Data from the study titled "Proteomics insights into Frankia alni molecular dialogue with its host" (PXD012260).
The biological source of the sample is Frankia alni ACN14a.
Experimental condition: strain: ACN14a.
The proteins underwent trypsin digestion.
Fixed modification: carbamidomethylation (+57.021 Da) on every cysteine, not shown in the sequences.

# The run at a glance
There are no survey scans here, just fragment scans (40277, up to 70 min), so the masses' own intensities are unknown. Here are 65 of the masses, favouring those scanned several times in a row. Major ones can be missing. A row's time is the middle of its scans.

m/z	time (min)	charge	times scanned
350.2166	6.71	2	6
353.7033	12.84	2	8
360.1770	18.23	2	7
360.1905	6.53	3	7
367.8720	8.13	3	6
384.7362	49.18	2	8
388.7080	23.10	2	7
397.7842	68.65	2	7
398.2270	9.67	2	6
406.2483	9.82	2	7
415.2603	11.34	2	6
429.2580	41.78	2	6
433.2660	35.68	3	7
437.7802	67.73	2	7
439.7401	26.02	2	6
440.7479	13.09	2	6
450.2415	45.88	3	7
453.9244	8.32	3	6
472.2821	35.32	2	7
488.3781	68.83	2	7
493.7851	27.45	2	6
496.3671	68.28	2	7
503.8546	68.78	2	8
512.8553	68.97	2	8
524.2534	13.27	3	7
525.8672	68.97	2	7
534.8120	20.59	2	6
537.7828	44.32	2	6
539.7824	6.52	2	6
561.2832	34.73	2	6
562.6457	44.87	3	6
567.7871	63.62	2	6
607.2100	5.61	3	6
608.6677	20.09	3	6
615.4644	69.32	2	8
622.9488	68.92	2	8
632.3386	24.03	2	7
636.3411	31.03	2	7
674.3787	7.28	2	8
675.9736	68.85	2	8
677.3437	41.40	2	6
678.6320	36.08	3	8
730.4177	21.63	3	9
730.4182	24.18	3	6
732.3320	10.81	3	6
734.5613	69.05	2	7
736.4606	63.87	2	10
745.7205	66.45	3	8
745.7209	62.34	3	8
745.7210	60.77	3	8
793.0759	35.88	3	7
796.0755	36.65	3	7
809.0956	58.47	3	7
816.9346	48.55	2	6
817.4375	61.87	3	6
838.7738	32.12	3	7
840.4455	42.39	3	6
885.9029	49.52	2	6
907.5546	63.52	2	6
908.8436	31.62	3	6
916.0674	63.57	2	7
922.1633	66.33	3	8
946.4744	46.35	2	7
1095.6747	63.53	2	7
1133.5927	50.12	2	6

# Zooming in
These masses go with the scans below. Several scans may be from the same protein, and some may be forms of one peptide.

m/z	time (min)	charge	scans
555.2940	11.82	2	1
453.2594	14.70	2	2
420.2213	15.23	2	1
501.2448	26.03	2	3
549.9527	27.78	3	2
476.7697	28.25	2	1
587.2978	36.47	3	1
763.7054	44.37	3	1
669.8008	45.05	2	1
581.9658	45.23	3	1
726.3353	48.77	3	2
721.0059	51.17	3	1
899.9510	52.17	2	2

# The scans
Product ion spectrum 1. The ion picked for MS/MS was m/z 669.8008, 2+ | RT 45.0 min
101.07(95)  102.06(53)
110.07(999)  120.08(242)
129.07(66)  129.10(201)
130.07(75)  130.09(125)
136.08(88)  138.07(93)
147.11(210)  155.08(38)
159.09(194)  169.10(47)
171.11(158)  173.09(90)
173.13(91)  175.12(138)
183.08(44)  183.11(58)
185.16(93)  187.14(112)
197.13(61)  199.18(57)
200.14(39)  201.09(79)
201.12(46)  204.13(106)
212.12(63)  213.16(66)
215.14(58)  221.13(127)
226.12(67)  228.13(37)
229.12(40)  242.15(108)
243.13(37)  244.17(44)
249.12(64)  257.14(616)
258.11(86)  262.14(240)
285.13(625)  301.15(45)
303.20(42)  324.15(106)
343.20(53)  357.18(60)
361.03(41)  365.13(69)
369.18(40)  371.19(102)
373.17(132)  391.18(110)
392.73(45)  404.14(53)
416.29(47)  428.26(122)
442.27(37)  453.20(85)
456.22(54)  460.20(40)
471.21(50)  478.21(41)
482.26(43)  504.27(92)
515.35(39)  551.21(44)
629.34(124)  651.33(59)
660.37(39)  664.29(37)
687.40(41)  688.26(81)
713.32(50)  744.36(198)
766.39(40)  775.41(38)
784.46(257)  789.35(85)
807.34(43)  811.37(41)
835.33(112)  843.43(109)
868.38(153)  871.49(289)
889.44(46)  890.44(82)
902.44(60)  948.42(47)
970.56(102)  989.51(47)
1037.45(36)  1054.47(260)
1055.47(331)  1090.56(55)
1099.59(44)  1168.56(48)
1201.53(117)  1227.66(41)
Peak identities: 102.06 -> Imm-E, 110.07 -> Imm-H, 120.08 -> Imm-F, 129.10 -> y1-H2O, 130.09 -> y1-NH3, 147.11 -> y1, 159.09 -> Imm-W, 215.14 -> internal IE-CO, 243.13 -> internal IE, 257.14 -> a2, 262.14 -> y2, 285.13 -> b2, 365.13 -> internal GCF, 373.17 -> y3-H2O, 391.18 -> y3, 404.14 -> internal WGC, 453.20 -> b3-H2O, 471.21 -> b3, 478.21 -> internal GCFI, 504.27 -> y4, 551.21 -> internal FWGC, 651.33 -> y5, 688.26 -> b5, 807.34 -> a6, 811.37 -> y6, 835.33 -> b6, 868.38 -> y7, 948.42 -> b7, 1054.47 -> y8, 1055.47 -> y8 isotope, 1201.53 -> y9
Proposed sequence: HFWGCFIEDK
Match confidence: 0.99
Protein: Amidohydrolase-related domain-containing protein (FRAAL3131, Q0RL30)

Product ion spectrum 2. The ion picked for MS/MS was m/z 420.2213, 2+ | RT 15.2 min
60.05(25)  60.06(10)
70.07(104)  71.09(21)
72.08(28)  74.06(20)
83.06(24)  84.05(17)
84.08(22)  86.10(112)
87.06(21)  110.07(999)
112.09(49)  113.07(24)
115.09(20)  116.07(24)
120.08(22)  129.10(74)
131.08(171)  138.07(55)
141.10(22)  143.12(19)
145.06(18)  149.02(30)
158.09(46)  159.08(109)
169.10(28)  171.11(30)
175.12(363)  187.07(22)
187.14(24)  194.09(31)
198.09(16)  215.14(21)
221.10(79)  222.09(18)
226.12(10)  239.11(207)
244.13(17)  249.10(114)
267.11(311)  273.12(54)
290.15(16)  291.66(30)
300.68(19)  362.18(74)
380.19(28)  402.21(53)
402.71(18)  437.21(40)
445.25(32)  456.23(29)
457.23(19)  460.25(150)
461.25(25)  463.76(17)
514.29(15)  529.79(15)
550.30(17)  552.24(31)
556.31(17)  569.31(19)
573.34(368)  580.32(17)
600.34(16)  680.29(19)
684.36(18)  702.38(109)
Peak identities: 84.05 -> Imm-E-H2O, 86.10 -> Imm-L/I, 110.07 -> Imm-H, 112.09 -> Imm-R-NH3, 143.12 -> internal IG-CO, 158.09 -> y1-NH3, 171.11 -> internal IG, 175.12 -> y1, 239.11 -> a2, 249.10 -> b2-H2O, 267.11 -> b2, 273.12 -> y2-NH3, 290.15 -> y2, 362.18 -> b3-H2O, 380.19 -> b3, 437.21 -> b4, 460.25 -> y4, 550.30 -> b5, 556.31 -> y5-NH3, 573.34 -> y5, 684.36 -> y6-H2O, 702.38 -> y6
Proposed sequence: HEIGIDR
Match confidence: 0.99
Protein: Amidohydrolase-related domain-containing protein (FRAAL3131, Q0RL30)

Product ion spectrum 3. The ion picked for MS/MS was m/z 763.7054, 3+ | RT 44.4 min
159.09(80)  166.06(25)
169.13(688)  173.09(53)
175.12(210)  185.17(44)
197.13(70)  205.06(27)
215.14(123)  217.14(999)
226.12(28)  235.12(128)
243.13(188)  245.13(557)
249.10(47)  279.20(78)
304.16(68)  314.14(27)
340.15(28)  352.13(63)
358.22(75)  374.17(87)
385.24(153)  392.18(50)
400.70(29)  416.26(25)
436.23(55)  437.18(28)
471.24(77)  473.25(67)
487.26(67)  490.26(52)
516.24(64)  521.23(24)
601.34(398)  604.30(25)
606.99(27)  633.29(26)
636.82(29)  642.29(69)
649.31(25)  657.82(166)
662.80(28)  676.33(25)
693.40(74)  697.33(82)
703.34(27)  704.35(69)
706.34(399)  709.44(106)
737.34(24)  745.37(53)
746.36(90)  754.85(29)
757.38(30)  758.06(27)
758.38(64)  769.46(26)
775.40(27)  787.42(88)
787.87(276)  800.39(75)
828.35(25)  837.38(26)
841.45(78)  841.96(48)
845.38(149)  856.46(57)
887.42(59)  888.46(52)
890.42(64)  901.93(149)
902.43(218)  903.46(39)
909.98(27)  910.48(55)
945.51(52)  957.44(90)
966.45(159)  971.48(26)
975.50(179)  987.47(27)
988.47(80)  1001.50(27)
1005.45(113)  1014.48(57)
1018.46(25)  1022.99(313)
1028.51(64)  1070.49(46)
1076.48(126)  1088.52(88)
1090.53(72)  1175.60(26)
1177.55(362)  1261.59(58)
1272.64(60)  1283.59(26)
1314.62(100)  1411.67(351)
Peak identities: 159.09 -> Imm-W, 215.14 -> internal LE-CO, 217.14 -> a2, 235.12 -> internal PH, 243.13 -> internal LE, 245.13 -> b2, 358.22 -> b3, 374.17 -> internal MLE, 392.18 -> internal IDY, 436.23 -> y7-NH3++, 437.18 -> internal PHSD, 471.24 -> internal LEID, 487.26 -> b4, 521.23 -> internal EIDY, 601.34 -> y5, 649.31 -> y11-NH3++, 657.82 -> b11++, 697.33 -> y12-H2O++, 706.34 -> y12++, 787.42 -> y6, 787.87 -> y13++, 845.38 -> y14++, 888.46 -> y7, 901.93 -> y15++, 902.43 -> y15++ isotope, 957.44 -> y16-H2O++, 966.45 -> y16++, 1014.48 -> y17-NH3++, 1022.99 -> y17++, 1088.52 -> y18++, 1090.53 -> y9, 1177.55 -> y10, 1314.62 -> b11, 1411.67 -> y12
Proposed sequence: IMLEIDYPHSDSTWPNSRK
Match confidence: 0.99
Protein: Amidohydrolase-related domain-containing protein (FRAAL3131, Q0RL30)

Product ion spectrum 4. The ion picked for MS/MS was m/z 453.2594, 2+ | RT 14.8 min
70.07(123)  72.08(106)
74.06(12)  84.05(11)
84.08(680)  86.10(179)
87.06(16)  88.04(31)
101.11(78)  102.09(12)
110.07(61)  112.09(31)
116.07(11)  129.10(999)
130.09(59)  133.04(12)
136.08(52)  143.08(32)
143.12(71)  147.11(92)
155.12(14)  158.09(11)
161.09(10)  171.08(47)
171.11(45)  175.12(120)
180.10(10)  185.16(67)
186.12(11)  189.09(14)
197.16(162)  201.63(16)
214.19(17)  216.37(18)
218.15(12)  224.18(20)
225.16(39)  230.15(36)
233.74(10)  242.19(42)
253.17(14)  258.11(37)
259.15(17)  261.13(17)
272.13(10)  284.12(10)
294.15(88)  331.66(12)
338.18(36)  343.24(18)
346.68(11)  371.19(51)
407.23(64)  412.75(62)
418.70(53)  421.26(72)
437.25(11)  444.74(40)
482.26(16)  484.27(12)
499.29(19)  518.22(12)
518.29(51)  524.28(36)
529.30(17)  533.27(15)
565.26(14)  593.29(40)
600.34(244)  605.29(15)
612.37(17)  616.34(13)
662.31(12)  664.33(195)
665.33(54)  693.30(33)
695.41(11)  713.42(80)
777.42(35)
Peak identities: 84.08 -> Imm-K-NH3, 86.10 -> Imm-L/I, 88.04 -> Imm-D, 101.11 -> a1, 129.10 -> y1-H2O, 130.09 -> y1-NH3, 147.11 -> y1, 214.19 -> a2, 224.18 -> b2-H2O, 225.16 -> b2-NH3, 230.15 -> y2-CH4SO, 242.19 -> b2, 258.11 -> internal AAD, 294.15 -> y2, 343.24 -> y3-CH4SO, 371.19 -> internal IAAD, 407.23 -> y3, 421.26 -> parent-CH4SO++, 444.74 -> parent-NH3++, 482.26 -> b5-NH3, 499.29 -> b5, 529.30 -> y5-CH4SO, 593.29 -> y5, 600.34 -> y6-CH4SO, 612.37 -> b6, 664.33 -> y6, 695.41 -> b7-CH4SO, 713.42 -> y7-CH4SO, 777.42 -> y7
Proposed sequence: KIAADLM[Oxidation]K
Match confidence: 0.99
Protein: Amidohydrolase-related domain-containing protein (FRAAL3131, Q0RL30)

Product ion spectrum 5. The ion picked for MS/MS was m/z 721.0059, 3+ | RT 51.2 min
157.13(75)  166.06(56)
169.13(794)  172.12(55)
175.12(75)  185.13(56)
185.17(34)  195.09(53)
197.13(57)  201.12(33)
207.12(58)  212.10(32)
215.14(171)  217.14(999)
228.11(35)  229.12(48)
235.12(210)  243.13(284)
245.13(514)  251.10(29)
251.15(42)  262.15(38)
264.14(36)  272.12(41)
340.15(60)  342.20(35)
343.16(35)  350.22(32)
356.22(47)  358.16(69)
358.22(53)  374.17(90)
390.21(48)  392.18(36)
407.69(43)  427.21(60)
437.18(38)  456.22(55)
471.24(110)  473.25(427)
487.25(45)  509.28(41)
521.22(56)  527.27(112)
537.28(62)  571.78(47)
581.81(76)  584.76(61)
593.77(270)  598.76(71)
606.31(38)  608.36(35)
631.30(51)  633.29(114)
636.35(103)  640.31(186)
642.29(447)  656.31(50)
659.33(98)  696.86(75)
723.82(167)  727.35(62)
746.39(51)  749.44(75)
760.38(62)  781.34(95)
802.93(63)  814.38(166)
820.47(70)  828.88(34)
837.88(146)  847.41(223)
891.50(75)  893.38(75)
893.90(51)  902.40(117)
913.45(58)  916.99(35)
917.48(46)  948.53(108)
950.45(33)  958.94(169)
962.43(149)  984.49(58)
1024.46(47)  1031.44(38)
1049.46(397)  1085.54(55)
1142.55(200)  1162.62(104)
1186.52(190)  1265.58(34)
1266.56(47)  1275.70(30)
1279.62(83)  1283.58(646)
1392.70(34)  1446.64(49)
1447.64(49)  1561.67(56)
Relative to scan 3, this peptide measures about 128.10 Da lighter. Shared peaks include scan 3's b2, b3 and b4. Shifted by that mass: that scan's y5 to 473.25 (y4 here), y6 to 659.33 (y5 here), y7 to 760.38 (y6 here), y9 to 962.43 (y8 here), y10 to 1049.46 (y9 here).
Peak identities: 175.12 -> y1, 201.12 -> internal ID-CO, 207.12 -> internal PH-CO, 212.10 -> internal PN, 215.14 -> internal LE-CO, 217.14 -> a2, 229.12 -> internal ID, 235.12 -> internal PH, 243.13 -> internal LE, 245.13 -> b2, 262.15 -> y2, 340.15 -> internal EID-H2O, 356.22 -> internal LEI, 358.16 -> internal EID, 358.22 -> b3, 374.17 -> internal MLE, 392.18 -> internal IDY, 437.18 -> internal PHSD, 456.22 -> y4-NH3, 471.24 -> internal LEID, 473.25 -> y4, 487.25 -> b4, 521.22 -> internal EIDY, 584.76 -> y10-H2O++, 593.77 -> y10++, 633.29 -> y11-H2O++, 642.29 -> y11++, 659.33 -> y5, 723.82 -> y12++, 760.38 -> y6, 781.34 -> y13++, 828.88 -> y14-H2O++, 837.88 -> y14++, 847.41 -> y7, 902.40 -> y15++, 958.94 -> y16++, 962.43 -> y8, 1024.46 -> y17++, 1049.46 -> y9, 1186.52 -> y10, 1266.56 -> y11-NH3, 1283.58 -> y11, 1446.64 -> y12, 1447.64 -> y12 isotope, 1561.67 -> y13
Proposed sequence: IMLEIDYPHSDSTWPNSR
Match confidence: 0.99
Protein: Amidohydrolase-related domain-containing protein (FRAAL3131, Q0RL30)

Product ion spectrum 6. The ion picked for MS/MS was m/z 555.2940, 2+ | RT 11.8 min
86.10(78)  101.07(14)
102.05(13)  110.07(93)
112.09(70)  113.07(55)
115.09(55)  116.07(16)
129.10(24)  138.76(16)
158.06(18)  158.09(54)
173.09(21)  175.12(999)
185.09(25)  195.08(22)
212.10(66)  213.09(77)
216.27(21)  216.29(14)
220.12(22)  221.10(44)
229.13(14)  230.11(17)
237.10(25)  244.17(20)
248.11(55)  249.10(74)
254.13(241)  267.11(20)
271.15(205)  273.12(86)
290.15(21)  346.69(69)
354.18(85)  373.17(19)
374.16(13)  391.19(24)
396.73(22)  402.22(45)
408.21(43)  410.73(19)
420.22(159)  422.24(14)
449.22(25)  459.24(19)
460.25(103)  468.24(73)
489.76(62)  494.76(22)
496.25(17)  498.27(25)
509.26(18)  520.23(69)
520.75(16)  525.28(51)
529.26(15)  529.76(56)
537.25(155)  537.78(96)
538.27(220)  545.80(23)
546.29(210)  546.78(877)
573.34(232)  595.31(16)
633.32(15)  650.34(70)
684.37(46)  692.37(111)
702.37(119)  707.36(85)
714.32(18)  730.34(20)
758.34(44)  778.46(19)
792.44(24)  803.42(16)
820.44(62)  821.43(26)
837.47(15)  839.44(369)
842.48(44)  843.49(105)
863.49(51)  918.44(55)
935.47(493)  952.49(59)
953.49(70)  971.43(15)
Relative to scan 2, this peptide measures about 270.15 Da heavier. The peaks in common include that scan's y1, y2, y4, y5 and y6. Moved by the same mass: that scan's b2 to 537.25 (b4 here), b3 to 650.34 (b5 here), b4 to 707.36 (b6 here), b5 to 820.44 (b7 here).
Peak identities: 86.10 -> Imm-L/I, 102.05 -> Imm-E, 110.07 -> Imm-H, 112.09 -> Imm-R-NH3, 158.09 -> y1-NH3, 175.12 -> y1, 249.10 -> internal HE-H2O, 254.13 -> b2-NH3, 267.11 -> internal HE, 271.15 -> b2, 273.12 -> y2-NH3, 290.15 -> y2, 354.18 -> b6++, 391.19 -> b3-NH3, 402.22 -> b7-NH3++, 408.21 -> b3, 410.73 -> b7++, 420.22 -> y7++, 459.24 -> b8-H2O++, 460.25 -> y4, 468.24 -> b8++, 489.76 -> y8-NH3++, 498.27 -> y8++, 509.26 -> a4, 520.23 -> b4-NH3, 537.25 -> b4, 546.29 -> parent-H2O++, 546.78 -> parent-NH3++, 573.34 -> y5, 633.32 -> b5-NH3, 650.34 -> b5, 684.37 -> y6-H2O, 702.37 -> y6, 707.36 -> b6, 792.44 -> a7, 803.42 -> b7-NH3, 820.44 -> b7, 821.43 -> y7-H2O, 839.44 -> y7, 918.44 -> b8-NH3, 935.47 -> b8
Proposed sequence: NRHEIGIDR
Match confidence: 0.99
Protein: Amidohydrolase-related domain-containing protein (FRAAL3131, Q0RL30)

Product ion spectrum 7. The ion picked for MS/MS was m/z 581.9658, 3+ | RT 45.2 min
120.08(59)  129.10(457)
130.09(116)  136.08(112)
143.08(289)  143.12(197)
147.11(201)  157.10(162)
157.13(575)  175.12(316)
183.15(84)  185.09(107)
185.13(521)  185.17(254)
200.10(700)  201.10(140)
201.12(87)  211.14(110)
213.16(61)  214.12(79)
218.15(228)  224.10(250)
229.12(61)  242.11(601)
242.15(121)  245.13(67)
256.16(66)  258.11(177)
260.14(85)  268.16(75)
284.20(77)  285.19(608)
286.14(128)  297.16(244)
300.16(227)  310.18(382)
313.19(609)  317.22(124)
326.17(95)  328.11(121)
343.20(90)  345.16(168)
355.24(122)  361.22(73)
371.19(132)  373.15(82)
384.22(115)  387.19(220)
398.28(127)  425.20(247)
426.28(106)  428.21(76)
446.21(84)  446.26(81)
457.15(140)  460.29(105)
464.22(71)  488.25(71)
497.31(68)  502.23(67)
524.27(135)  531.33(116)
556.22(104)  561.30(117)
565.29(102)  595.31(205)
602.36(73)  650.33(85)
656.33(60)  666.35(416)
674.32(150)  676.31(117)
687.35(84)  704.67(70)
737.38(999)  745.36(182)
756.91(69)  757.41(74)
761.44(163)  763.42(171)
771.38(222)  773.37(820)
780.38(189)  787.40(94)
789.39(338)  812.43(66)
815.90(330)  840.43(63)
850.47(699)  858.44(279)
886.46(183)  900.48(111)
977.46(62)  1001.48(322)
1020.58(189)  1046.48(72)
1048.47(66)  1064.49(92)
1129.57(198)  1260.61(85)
Peak identities: 129.10 -> y1-H2O, 130.09 -> y1-NH3, 147.11 -> y1, 157.13 -> a2, 185.13 -> b2, 201.12 -> y2-NH3, 218.15 -> y2, 256.16 -> b3, 258.11 -> internal AAD, 300.16 -> internal ADL, 317.22 -> y3, 326.17 -> internal DIP, 328.11 -> internal PDD, 343.20 -> a4, 371.19 -> b4, 387.19 -> y7++, 446.26 -> y4, 457.15 -> internal PDDE, 488.25 -> internal DLMK, 561.30 -> y5, 565.29 -> y10++, 676.31 -> y6, 687.35 -> y12++, 771.38 -> y14-H2O++, 773.37 -> y7, 780.38 -> y14++, 815.90 -> y15++, 840.43 -> b8-H2O, 858.44 -> b8, 886.46 -> y8, 1001.48 -> y9, 1129.57 -> y10, 1260.61 -> y11
Proposed sequence: IAADLMKDIPDDEVAK
Match confidence: 0.99
Protein: Amidohydrolase-related domain-containing protein (FRAAL3131, Q0RL30)
Probable co-eluting peptide: AAGLIAAAVDYK [z=2] - 143.08 -> b2, 200.10 -> b3, 310.18 -> y2, 313.19 -> b4, 425.20 -> y3, 497.31 -> b6, 524.27 -> y4, 595.31 -> y5, 666.35 -> y6, 737.38 -> y7, 850.47 -> y8, 1020.58 -> y10

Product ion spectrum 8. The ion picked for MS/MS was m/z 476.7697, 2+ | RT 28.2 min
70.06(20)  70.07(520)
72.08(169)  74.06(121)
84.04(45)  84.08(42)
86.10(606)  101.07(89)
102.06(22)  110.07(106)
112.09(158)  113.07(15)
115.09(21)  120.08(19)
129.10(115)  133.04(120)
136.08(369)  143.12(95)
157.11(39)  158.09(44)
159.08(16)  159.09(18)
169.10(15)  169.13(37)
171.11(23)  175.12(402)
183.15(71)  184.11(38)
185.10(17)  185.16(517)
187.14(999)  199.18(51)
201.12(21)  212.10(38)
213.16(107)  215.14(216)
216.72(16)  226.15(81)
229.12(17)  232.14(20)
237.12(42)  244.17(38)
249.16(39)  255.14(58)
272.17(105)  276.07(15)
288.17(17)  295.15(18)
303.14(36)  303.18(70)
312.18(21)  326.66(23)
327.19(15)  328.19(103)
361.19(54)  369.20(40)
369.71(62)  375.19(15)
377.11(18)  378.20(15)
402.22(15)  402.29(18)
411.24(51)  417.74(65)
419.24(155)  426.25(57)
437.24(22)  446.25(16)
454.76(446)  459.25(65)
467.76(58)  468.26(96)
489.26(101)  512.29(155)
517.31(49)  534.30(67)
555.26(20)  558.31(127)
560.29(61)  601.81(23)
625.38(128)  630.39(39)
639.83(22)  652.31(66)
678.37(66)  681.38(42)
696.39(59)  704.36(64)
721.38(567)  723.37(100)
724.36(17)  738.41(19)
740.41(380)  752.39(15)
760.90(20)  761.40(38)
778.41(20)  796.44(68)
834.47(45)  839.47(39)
Peak identities: 70.07 -> Imm-P, 74.06 -> a1, 86.10 -> Imm-L/I, 112.09 -> Imm-R-NH3, 120.08 -> Imm-F, 136.08 -> Imm-Y, 157.11 -> y1-H2O, 158.09 -> y1-NH3, 175.12 -> y1, 187.14 -> a2, 215.14 -> b2, 255.14 -> y2-NH3, 272.17 -> y2, 288.17 -> y4++, 361.19 -> y5-NH3++, 369.71 -> y5++, 378.20 -> b3, 402.22 -> y3-NH3, 417.74 -> y6-NH3++, 419.24 -> y3, 426.25 -> y6++, 467.76 -> parent-H2O++, 468.26 -> parent-NH3++, 534.30 -> b4, 558.31 -> y4-NH3, 681.38 -> b5, 721.38 -> y5-NH3, 738.41 -> y5, 761.40 -> b6-NH3, 834.47 -> y6-NH3
Proposed sequence: TLYRFPR
Match confidence: 0.99
Protein: Amidohydrolase-related domain-containing protein (FRAAL3131, Q0RL30)

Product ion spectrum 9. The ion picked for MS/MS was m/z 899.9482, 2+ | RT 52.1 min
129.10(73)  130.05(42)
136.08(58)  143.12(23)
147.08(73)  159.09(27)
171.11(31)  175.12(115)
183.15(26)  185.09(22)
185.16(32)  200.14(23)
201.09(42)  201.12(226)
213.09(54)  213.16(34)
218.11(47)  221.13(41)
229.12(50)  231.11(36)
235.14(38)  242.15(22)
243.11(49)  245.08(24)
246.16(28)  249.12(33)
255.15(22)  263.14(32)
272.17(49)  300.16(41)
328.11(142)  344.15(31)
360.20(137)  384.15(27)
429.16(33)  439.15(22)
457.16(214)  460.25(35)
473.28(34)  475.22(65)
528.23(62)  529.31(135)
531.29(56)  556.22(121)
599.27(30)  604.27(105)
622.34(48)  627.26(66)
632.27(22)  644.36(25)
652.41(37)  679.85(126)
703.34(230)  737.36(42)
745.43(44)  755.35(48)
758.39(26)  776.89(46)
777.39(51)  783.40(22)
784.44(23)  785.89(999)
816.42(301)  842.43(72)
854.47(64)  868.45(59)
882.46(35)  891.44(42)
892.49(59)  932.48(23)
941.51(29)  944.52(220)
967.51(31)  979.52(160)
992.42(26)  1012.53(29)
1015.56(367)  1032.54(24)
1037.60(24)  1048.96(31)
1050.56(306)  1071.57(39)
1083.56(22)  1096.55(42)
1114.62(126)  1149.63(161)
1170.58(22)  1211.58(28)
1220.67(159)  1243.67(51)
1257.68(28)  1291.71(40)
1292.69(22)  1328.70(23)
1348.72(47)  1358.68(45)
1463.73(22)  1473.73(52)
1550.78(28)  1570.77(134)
Peak identities: 143.12 -> internal VA-CO, 171.11 -> internal VA, 175.12 -> y1, 185.09 -> internal PD-CO, 185.16 -> internal IV-CO, 200.14 -> internal AK, 201.12 -> a2, 213.09 -> internal PD, 213.16 -> internal IV, 229.12 -> b2, 245.08 -> internal DE, 246.16 -> y2, 300.16 -> internal EVA, 328.11 -> internal PDD, 344.15 -> internal DEV, 360.20 -> y3, 457.16 -> internal PDDE, 475.22 -> y4, 528.23 -> a5, 556.22 -> b5, 604.27 -> y5, 622.34 -> y11++, 627.26 -> internal PDDEVA, 679.85 -> y12++, 703.34 -> y6, 737.36 -> y13++, 776.89 -> y14-H2O++, 777.39 -> y14-H2O++ isotope, 785.89 -> y14++, 816.42 -> y7, 842.43 -> y15++, 891.44 -> parent-NH3++, 944.52 -> y8, 1015.56 -> y9, 1096.55 -> b10, 1114.62 -> y10, 1243.67 -> y11, 1473.73 -> y13, 1570.77 -> y14
Proposed sequence: DIPDDEVAKIVEDNAR
Match confidence: 0.99
Protein: Amidohydrolase-related domain-containing protein (FRAAL3131, Q0RL30)

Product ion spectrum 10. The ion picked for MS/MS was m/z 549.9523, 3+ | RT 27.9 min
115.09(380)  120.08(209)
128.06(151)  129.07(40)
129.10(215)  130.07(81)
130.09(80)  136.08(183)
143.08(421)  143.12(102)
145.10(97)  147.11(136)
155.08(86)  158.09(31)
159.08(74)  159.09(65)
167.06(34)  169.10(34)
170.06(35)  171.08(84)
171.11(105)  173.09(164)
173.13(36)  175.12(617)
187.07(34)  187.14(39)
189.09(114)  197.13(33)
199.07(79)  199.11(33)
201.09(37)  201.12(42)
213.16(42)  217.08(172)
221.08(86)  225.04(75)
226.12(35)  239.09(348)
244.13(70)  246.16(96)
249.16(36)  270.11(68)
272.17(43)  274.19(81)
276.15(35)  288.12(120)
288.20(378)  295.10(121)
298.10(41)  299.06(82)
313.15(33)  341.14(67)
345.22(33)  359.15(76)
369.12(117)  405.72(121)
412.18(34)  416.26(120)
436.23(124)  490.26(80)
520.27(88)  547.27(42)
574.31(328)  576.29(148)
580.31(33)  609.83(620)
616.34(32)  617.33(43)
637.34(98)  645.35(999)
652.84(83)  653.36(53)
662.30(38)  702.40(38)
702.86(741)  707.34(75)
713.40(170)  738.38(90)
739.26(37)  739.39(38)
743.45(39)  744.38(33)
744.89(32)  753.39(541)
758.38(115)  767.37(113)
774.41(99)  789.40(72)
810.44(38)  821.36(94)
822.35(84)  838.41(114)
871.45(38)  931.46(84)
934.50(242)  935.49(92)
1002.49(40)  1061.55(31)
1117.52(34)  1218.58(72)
Peak identities: 115.09 -> a2, 129.07 -> internal AG, 136.08 -> Imm-Y, 143.08 -> b2, 145.10 -> internal AT-CO, 155.08 -> internal AT-H2O, 158.09 -> y1-NH3, 159.08 -> internal TG, 173.09 -> internal AT, 173.13 -> internal VT-CO, 175.12 -> y1, 187.07 -> internal DA, 189.09 -> internal TD-CO, 197.13 -> internal PV, 199.07 -> internal TD-H2O, 201.12 -> internal VT, 217.08 -> internal TD, 226.12 -> b3-H2O, 244.13 -> b3, 270.11 -> internal ATD-H2O, 288.12 -> internal ATD, 288.20 -> y2, 341.14 -> b4-H2O, 359.15 -> b4, 412.18 -> b5-H2O, 574.31 -> y10++, 580.31 -> y4, 609.83 -> y11++, 645.35 -> y12++, 702.86 -> y13++, 738.38 -> y6, 744.38 -> y14-H2O++, 753.39 -> y14++, 934.50 -> y8
Proposed sequence: AATDAAGRPVTGYEIR
Match confidence: 0.99
Protein: Cobyric acid synthase (bioD, Q0RLS3)
Probable co-eluting peptide: ARTPEPDAPPAAALDR [z=3] - 616.34 -> y6, 713.40 -> y7, 767.37 -> b7, 838.41 -> b8

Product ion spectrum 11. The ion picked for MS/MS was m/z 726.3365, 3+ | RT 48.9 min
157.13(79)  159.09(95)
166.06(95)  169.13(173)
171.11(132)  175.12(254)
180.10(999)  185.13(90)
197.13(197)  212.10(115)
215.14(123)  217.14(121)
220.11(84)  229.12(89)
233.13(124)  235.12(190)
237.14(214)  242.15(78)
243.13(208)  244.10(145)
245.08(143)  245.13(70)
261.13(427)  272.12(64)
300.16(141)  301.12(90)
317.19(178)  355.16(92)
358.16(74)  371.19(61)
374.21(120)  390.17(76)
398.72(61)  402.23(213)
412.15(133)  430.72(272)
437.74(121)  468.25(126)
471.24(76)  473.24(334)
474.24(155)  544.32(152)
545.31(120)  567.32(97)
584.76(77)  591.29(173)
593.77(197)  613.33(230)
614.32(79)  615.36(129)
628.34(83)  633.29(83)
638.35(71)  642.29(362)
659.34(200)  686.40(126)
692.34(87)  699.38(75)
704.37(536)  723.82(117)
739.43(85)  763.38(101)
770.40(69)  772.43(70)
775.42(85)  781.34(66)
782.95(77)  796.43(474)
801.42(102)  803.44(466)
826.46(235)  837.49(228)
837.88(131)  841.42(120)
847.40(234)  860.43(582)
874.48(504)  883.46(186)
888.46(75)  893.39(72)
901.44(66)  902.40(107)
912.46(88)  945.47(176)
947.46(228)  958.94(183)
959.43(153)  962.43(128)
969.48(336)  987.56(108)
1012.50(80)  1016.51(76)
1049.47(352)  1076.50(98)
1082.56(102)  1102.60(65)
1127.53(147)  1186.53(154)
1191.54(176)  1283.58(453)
Against scan 5, this peptide measures about 15.99 Da heavier. Recurring here: scan 5's y10++, y11, y11++, y12++, y13++, y14++, y15++ and y16++. Shifted by that mass: scan 5's b2 to 261.13, b3 to 374.21.
Peak identities: 159.09 -> Imm-W, 175.12 -> y1, 197.13 -> b2-CH4SO, 233.13 -> a2, 261.13 -> b2, 358.16 -> internal EID, 374.21 -> b3, 390.17 -> internal M[Oxidation]LE, 471.24 -> internal LEID, 473.24 -> y4, 584.76 -> y10-H2O++, 593.77 -> y10++, 633.29 -> y11-H2O++, 642.29 -> y11++, 723.82 -> y12++, 781.34 -> y13++, 837.88 -> y14++, 847.40 -> y7, 893.39 -> y15-H2O++, 902.40 -> y15++, 958.94 -> y16++, 962.43 -> y8, 1049.47 -> y9, 1186.53 -> y10, 1283.58 -> y11
Proposed sequence: IM[Oxidation]LEIDYPHSDSTWPNSR
Match confidence: 0.99
Protein: Amidohydrolase-related domain-containing protein (FRAAL3131, Q0RL30)
Probable co-eluting peptide: VHPDAALVALDESPAM[Oxidation]LDAAR [z=3] - 237.14 -> b2, 317.19 -> y3, 545.31 -> y5, 591.29 -> b6, 692.34 -> y6, 704.37 -> b7, 763.38 -> y7, 803.44 -> b8, 860.43 -> y8, 874.48 -> b9, 947.46 -> y9, 987.56 -> b10, 1076.50 -> y10, 1102.60 -> b11, 1191.54 -> y11

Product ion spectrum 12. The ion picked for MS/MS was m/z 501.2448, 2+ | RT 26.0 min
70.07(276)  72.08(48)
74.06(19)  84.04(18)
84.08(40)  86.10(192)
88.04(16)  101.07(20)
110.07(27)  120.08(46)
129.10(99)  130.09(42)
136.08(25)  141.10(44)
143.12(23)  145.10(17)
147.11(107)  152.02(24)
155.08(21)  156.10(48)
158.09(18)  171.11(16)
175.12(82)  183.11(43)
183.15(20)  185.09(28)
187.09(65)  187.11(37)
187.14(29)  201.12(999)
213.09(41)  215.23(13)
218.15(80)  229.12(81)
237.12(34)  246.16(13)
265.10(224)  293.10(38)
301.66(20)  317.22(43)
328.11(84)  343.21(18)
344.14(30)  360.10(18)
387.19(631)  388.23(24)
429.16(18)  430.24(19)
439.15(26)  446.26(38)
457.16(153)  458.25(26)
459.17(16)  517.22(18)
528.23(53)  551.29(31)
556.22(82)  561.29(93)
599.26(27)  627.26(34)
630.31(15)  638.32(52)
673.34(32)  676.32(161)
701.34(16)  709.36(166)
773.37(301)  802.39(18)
Compared with scan 7, this peptide measures about 742.40 Da lighter. Shared peaks include scan 7's y1, y2, y3, y4, y5, y6, y7 and y7++.
Peak identities: 70.07 -> Imm-P, 72.08 -> Imm-V, 84.04 -> Imm-E-H2O, 84.08 -> Imm-K-NH3, 86.10 -> Imm-L/I, 88.04 -> a1, 129.10 -> y1-H2O, 130.09 -> y1-NH3, 143.12 -> internal VA-CO, 147.11 -> y1, 171.11 -> internal VA, 185.09 -> internal PD-CO, 201.12 -> a2, 213.09 -> internal PD, 218.15 -> y2, 229.12 -> b2, 317.22 -> y3, 328.11 -> internal PDD, 344.14 -> internal DEV, 360.10 -> internal DDE, 387.19 -> y7++, 446.26 -> y4, 457.16 -> internal PDDE, 459.17 -> internal DDEV, 528.23 -> a5, 556.22 -> b5, 561.29 -> y5, 676.32 -> y6, 773.37 -> y7
Proposed sequence: DIPDDEVAK
Match confidence: 0.99
Protein: Amidohydrolase-related domain-containing protein (FRAAL3131, Q0RL30)

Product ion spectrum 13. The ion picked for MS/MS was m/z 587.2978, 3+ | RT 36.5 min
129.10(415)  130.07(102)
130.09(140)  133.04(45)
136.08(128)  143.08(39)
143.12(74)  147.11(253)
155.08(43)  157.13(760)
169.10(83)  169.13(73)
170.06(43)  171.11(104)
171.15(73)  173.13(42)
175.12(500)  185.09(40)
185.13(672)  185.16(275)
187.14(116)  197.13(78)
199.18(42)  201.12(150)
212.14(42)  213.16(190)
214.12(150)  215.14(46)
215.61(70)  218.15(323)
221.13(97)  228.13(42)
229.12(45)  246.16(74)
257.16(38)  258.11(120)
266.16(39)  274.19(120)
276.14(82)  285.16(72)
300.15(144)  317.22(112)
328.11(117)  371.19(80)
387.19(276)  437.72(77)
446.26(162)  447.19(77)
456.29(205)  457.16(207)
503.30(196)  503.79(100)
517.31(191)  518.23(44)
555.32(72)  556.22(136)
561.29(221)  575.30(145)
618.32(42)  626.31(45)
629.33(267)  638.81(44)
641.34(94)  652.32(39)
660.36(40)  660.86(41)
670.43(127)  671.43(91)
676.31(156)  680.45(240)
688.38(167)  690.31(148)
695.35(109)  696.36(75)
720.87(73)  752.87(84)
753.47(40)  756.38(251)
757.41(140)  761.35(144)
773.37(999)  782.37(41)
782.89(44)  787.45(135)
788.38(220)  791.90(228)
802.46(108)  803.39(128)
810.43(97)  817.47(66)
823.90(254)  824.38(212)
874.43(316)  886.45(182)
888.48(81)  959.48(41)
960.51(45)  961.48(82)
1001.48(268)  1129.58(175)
Relative to scan 7, the neutral mass is about 16.00 Da heavier. Shared peaks include that scan's y4, y5, y6, y7, y7++, y8, y9 and y10. Shifted by that mass, divided by the ion's charge: that scan's b8 to 874.43, y12++ to 695.35, y14++ to 788.38, y15++ to 823.90.
Peak identities: 129.10 -> y1-H2O, 130.09 -> y1-NH3, 143.08 -> internal AA, 143.12 -> internal VA-CO, 147.11 -> y1, 157.13 -> a2, 171.11 -> internal VA, 185.13 -> b2, 201.12 -> y2-NH3, 218.15 -> y2, 229.12 -> internal DL, 258.11 -> internal AAD, 276.14 -> internal M[Oxidation]K, 300.15 -> internal ADL, 317.22 -> y3, 328.11 -> internal PDD, 371.19 -> b4, 387.19 -> y7++, 437.72 -> b8++, 446.26 -> y4, 447.19 -> internal ADLM[Oxidation], 457.16 -> internal PDDE, 561.29 -> y5, 638.81 -> y11++, 676.31 -> y6, 695.35 -> y12++, 720.87 -> y13-CH4SO++, 752.87 -> y13++, 756.38 -> y14-CH4SO++, 773.37 -> y7, 788.38 -> y14++, 791.90 -> y15-CH4SO++, 810.43 -> b8-CH4SO, 823.90 -> y15++, 874.43 -> b8, 886.45 -> y8, 1001.48 -> y9, 1129.58 -> y10
Proposed sequence: IAADLM[Oxidation]KDIPDDEVAK
Match confidence: 0.99
Protein: Amidohydrolase-related domain-containing protein (FRAAL3131, Q0RL30)

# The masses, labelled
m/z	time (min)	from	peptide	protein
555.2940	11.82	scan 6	NRHEIGIDR	Amidohydrolase-related domain-containing protein (Q0RL30)
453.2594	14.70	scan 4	KIAADLM[Oxidation]K	Amidohydrolase-related domain-containing protein (Q0RL30)
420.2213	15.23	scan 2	HEIGIDR	Amidohydrolase-related domain-containing protein (Q0RL30)
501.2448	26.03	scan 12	DIPDDEVAK	Amidohydrolase-related domain-containing protein (Q0RL30)
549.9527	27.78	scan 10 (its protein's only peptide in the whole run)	AATDAAGRPVTGYEIR	bioD (rests on one peptide)
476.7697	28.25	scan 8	TLYRFPR	Amidohydrolase-related domain-containing protein (Q0RL30)
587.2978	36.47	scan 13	IAADLM[Oxidation]KDIPDDEVAK	Amidohydrolase-related domain-containing protein (Q0RL30)
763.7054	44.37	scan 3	IMLEIDYPHSDSTWPNSRK	Amidohydrolase-related domain-containing protein (Q0RL30)
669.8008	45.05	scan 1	HFWGCFIEDK	Amidohydrolase-related domain-containing protein (Q0RL30)
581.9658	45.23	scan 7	IAADLMKDIPDDEVAK	Amidohydrolase-related domain-containing protein (Q0RL30)
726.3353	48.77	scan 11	IM[Oxidation]LEIDYPHSDSTWPNSR	Amidohydrolase-related domain-containing protein (Q0RL30)
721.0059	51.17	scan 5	IMLEIDYPHSDSTWPNSR	Amidohydrolase-related domain-containing protein (Q0RL30)
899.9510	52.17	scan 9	DIPDDEVAKIVEDNAR	Amidohydrolase-related domain-containing protein (Q0RL30)

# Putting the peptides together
- Scans 1, 2, 3, 4, 5, 6, 7, 8, 9, 11, 12 and 13: 10 peptides of Amidohydrolase-related domain-containing protein (FRAAL3131, Q0RL30). These scans cover residues 302-311 and 316-373 of its 374 residues.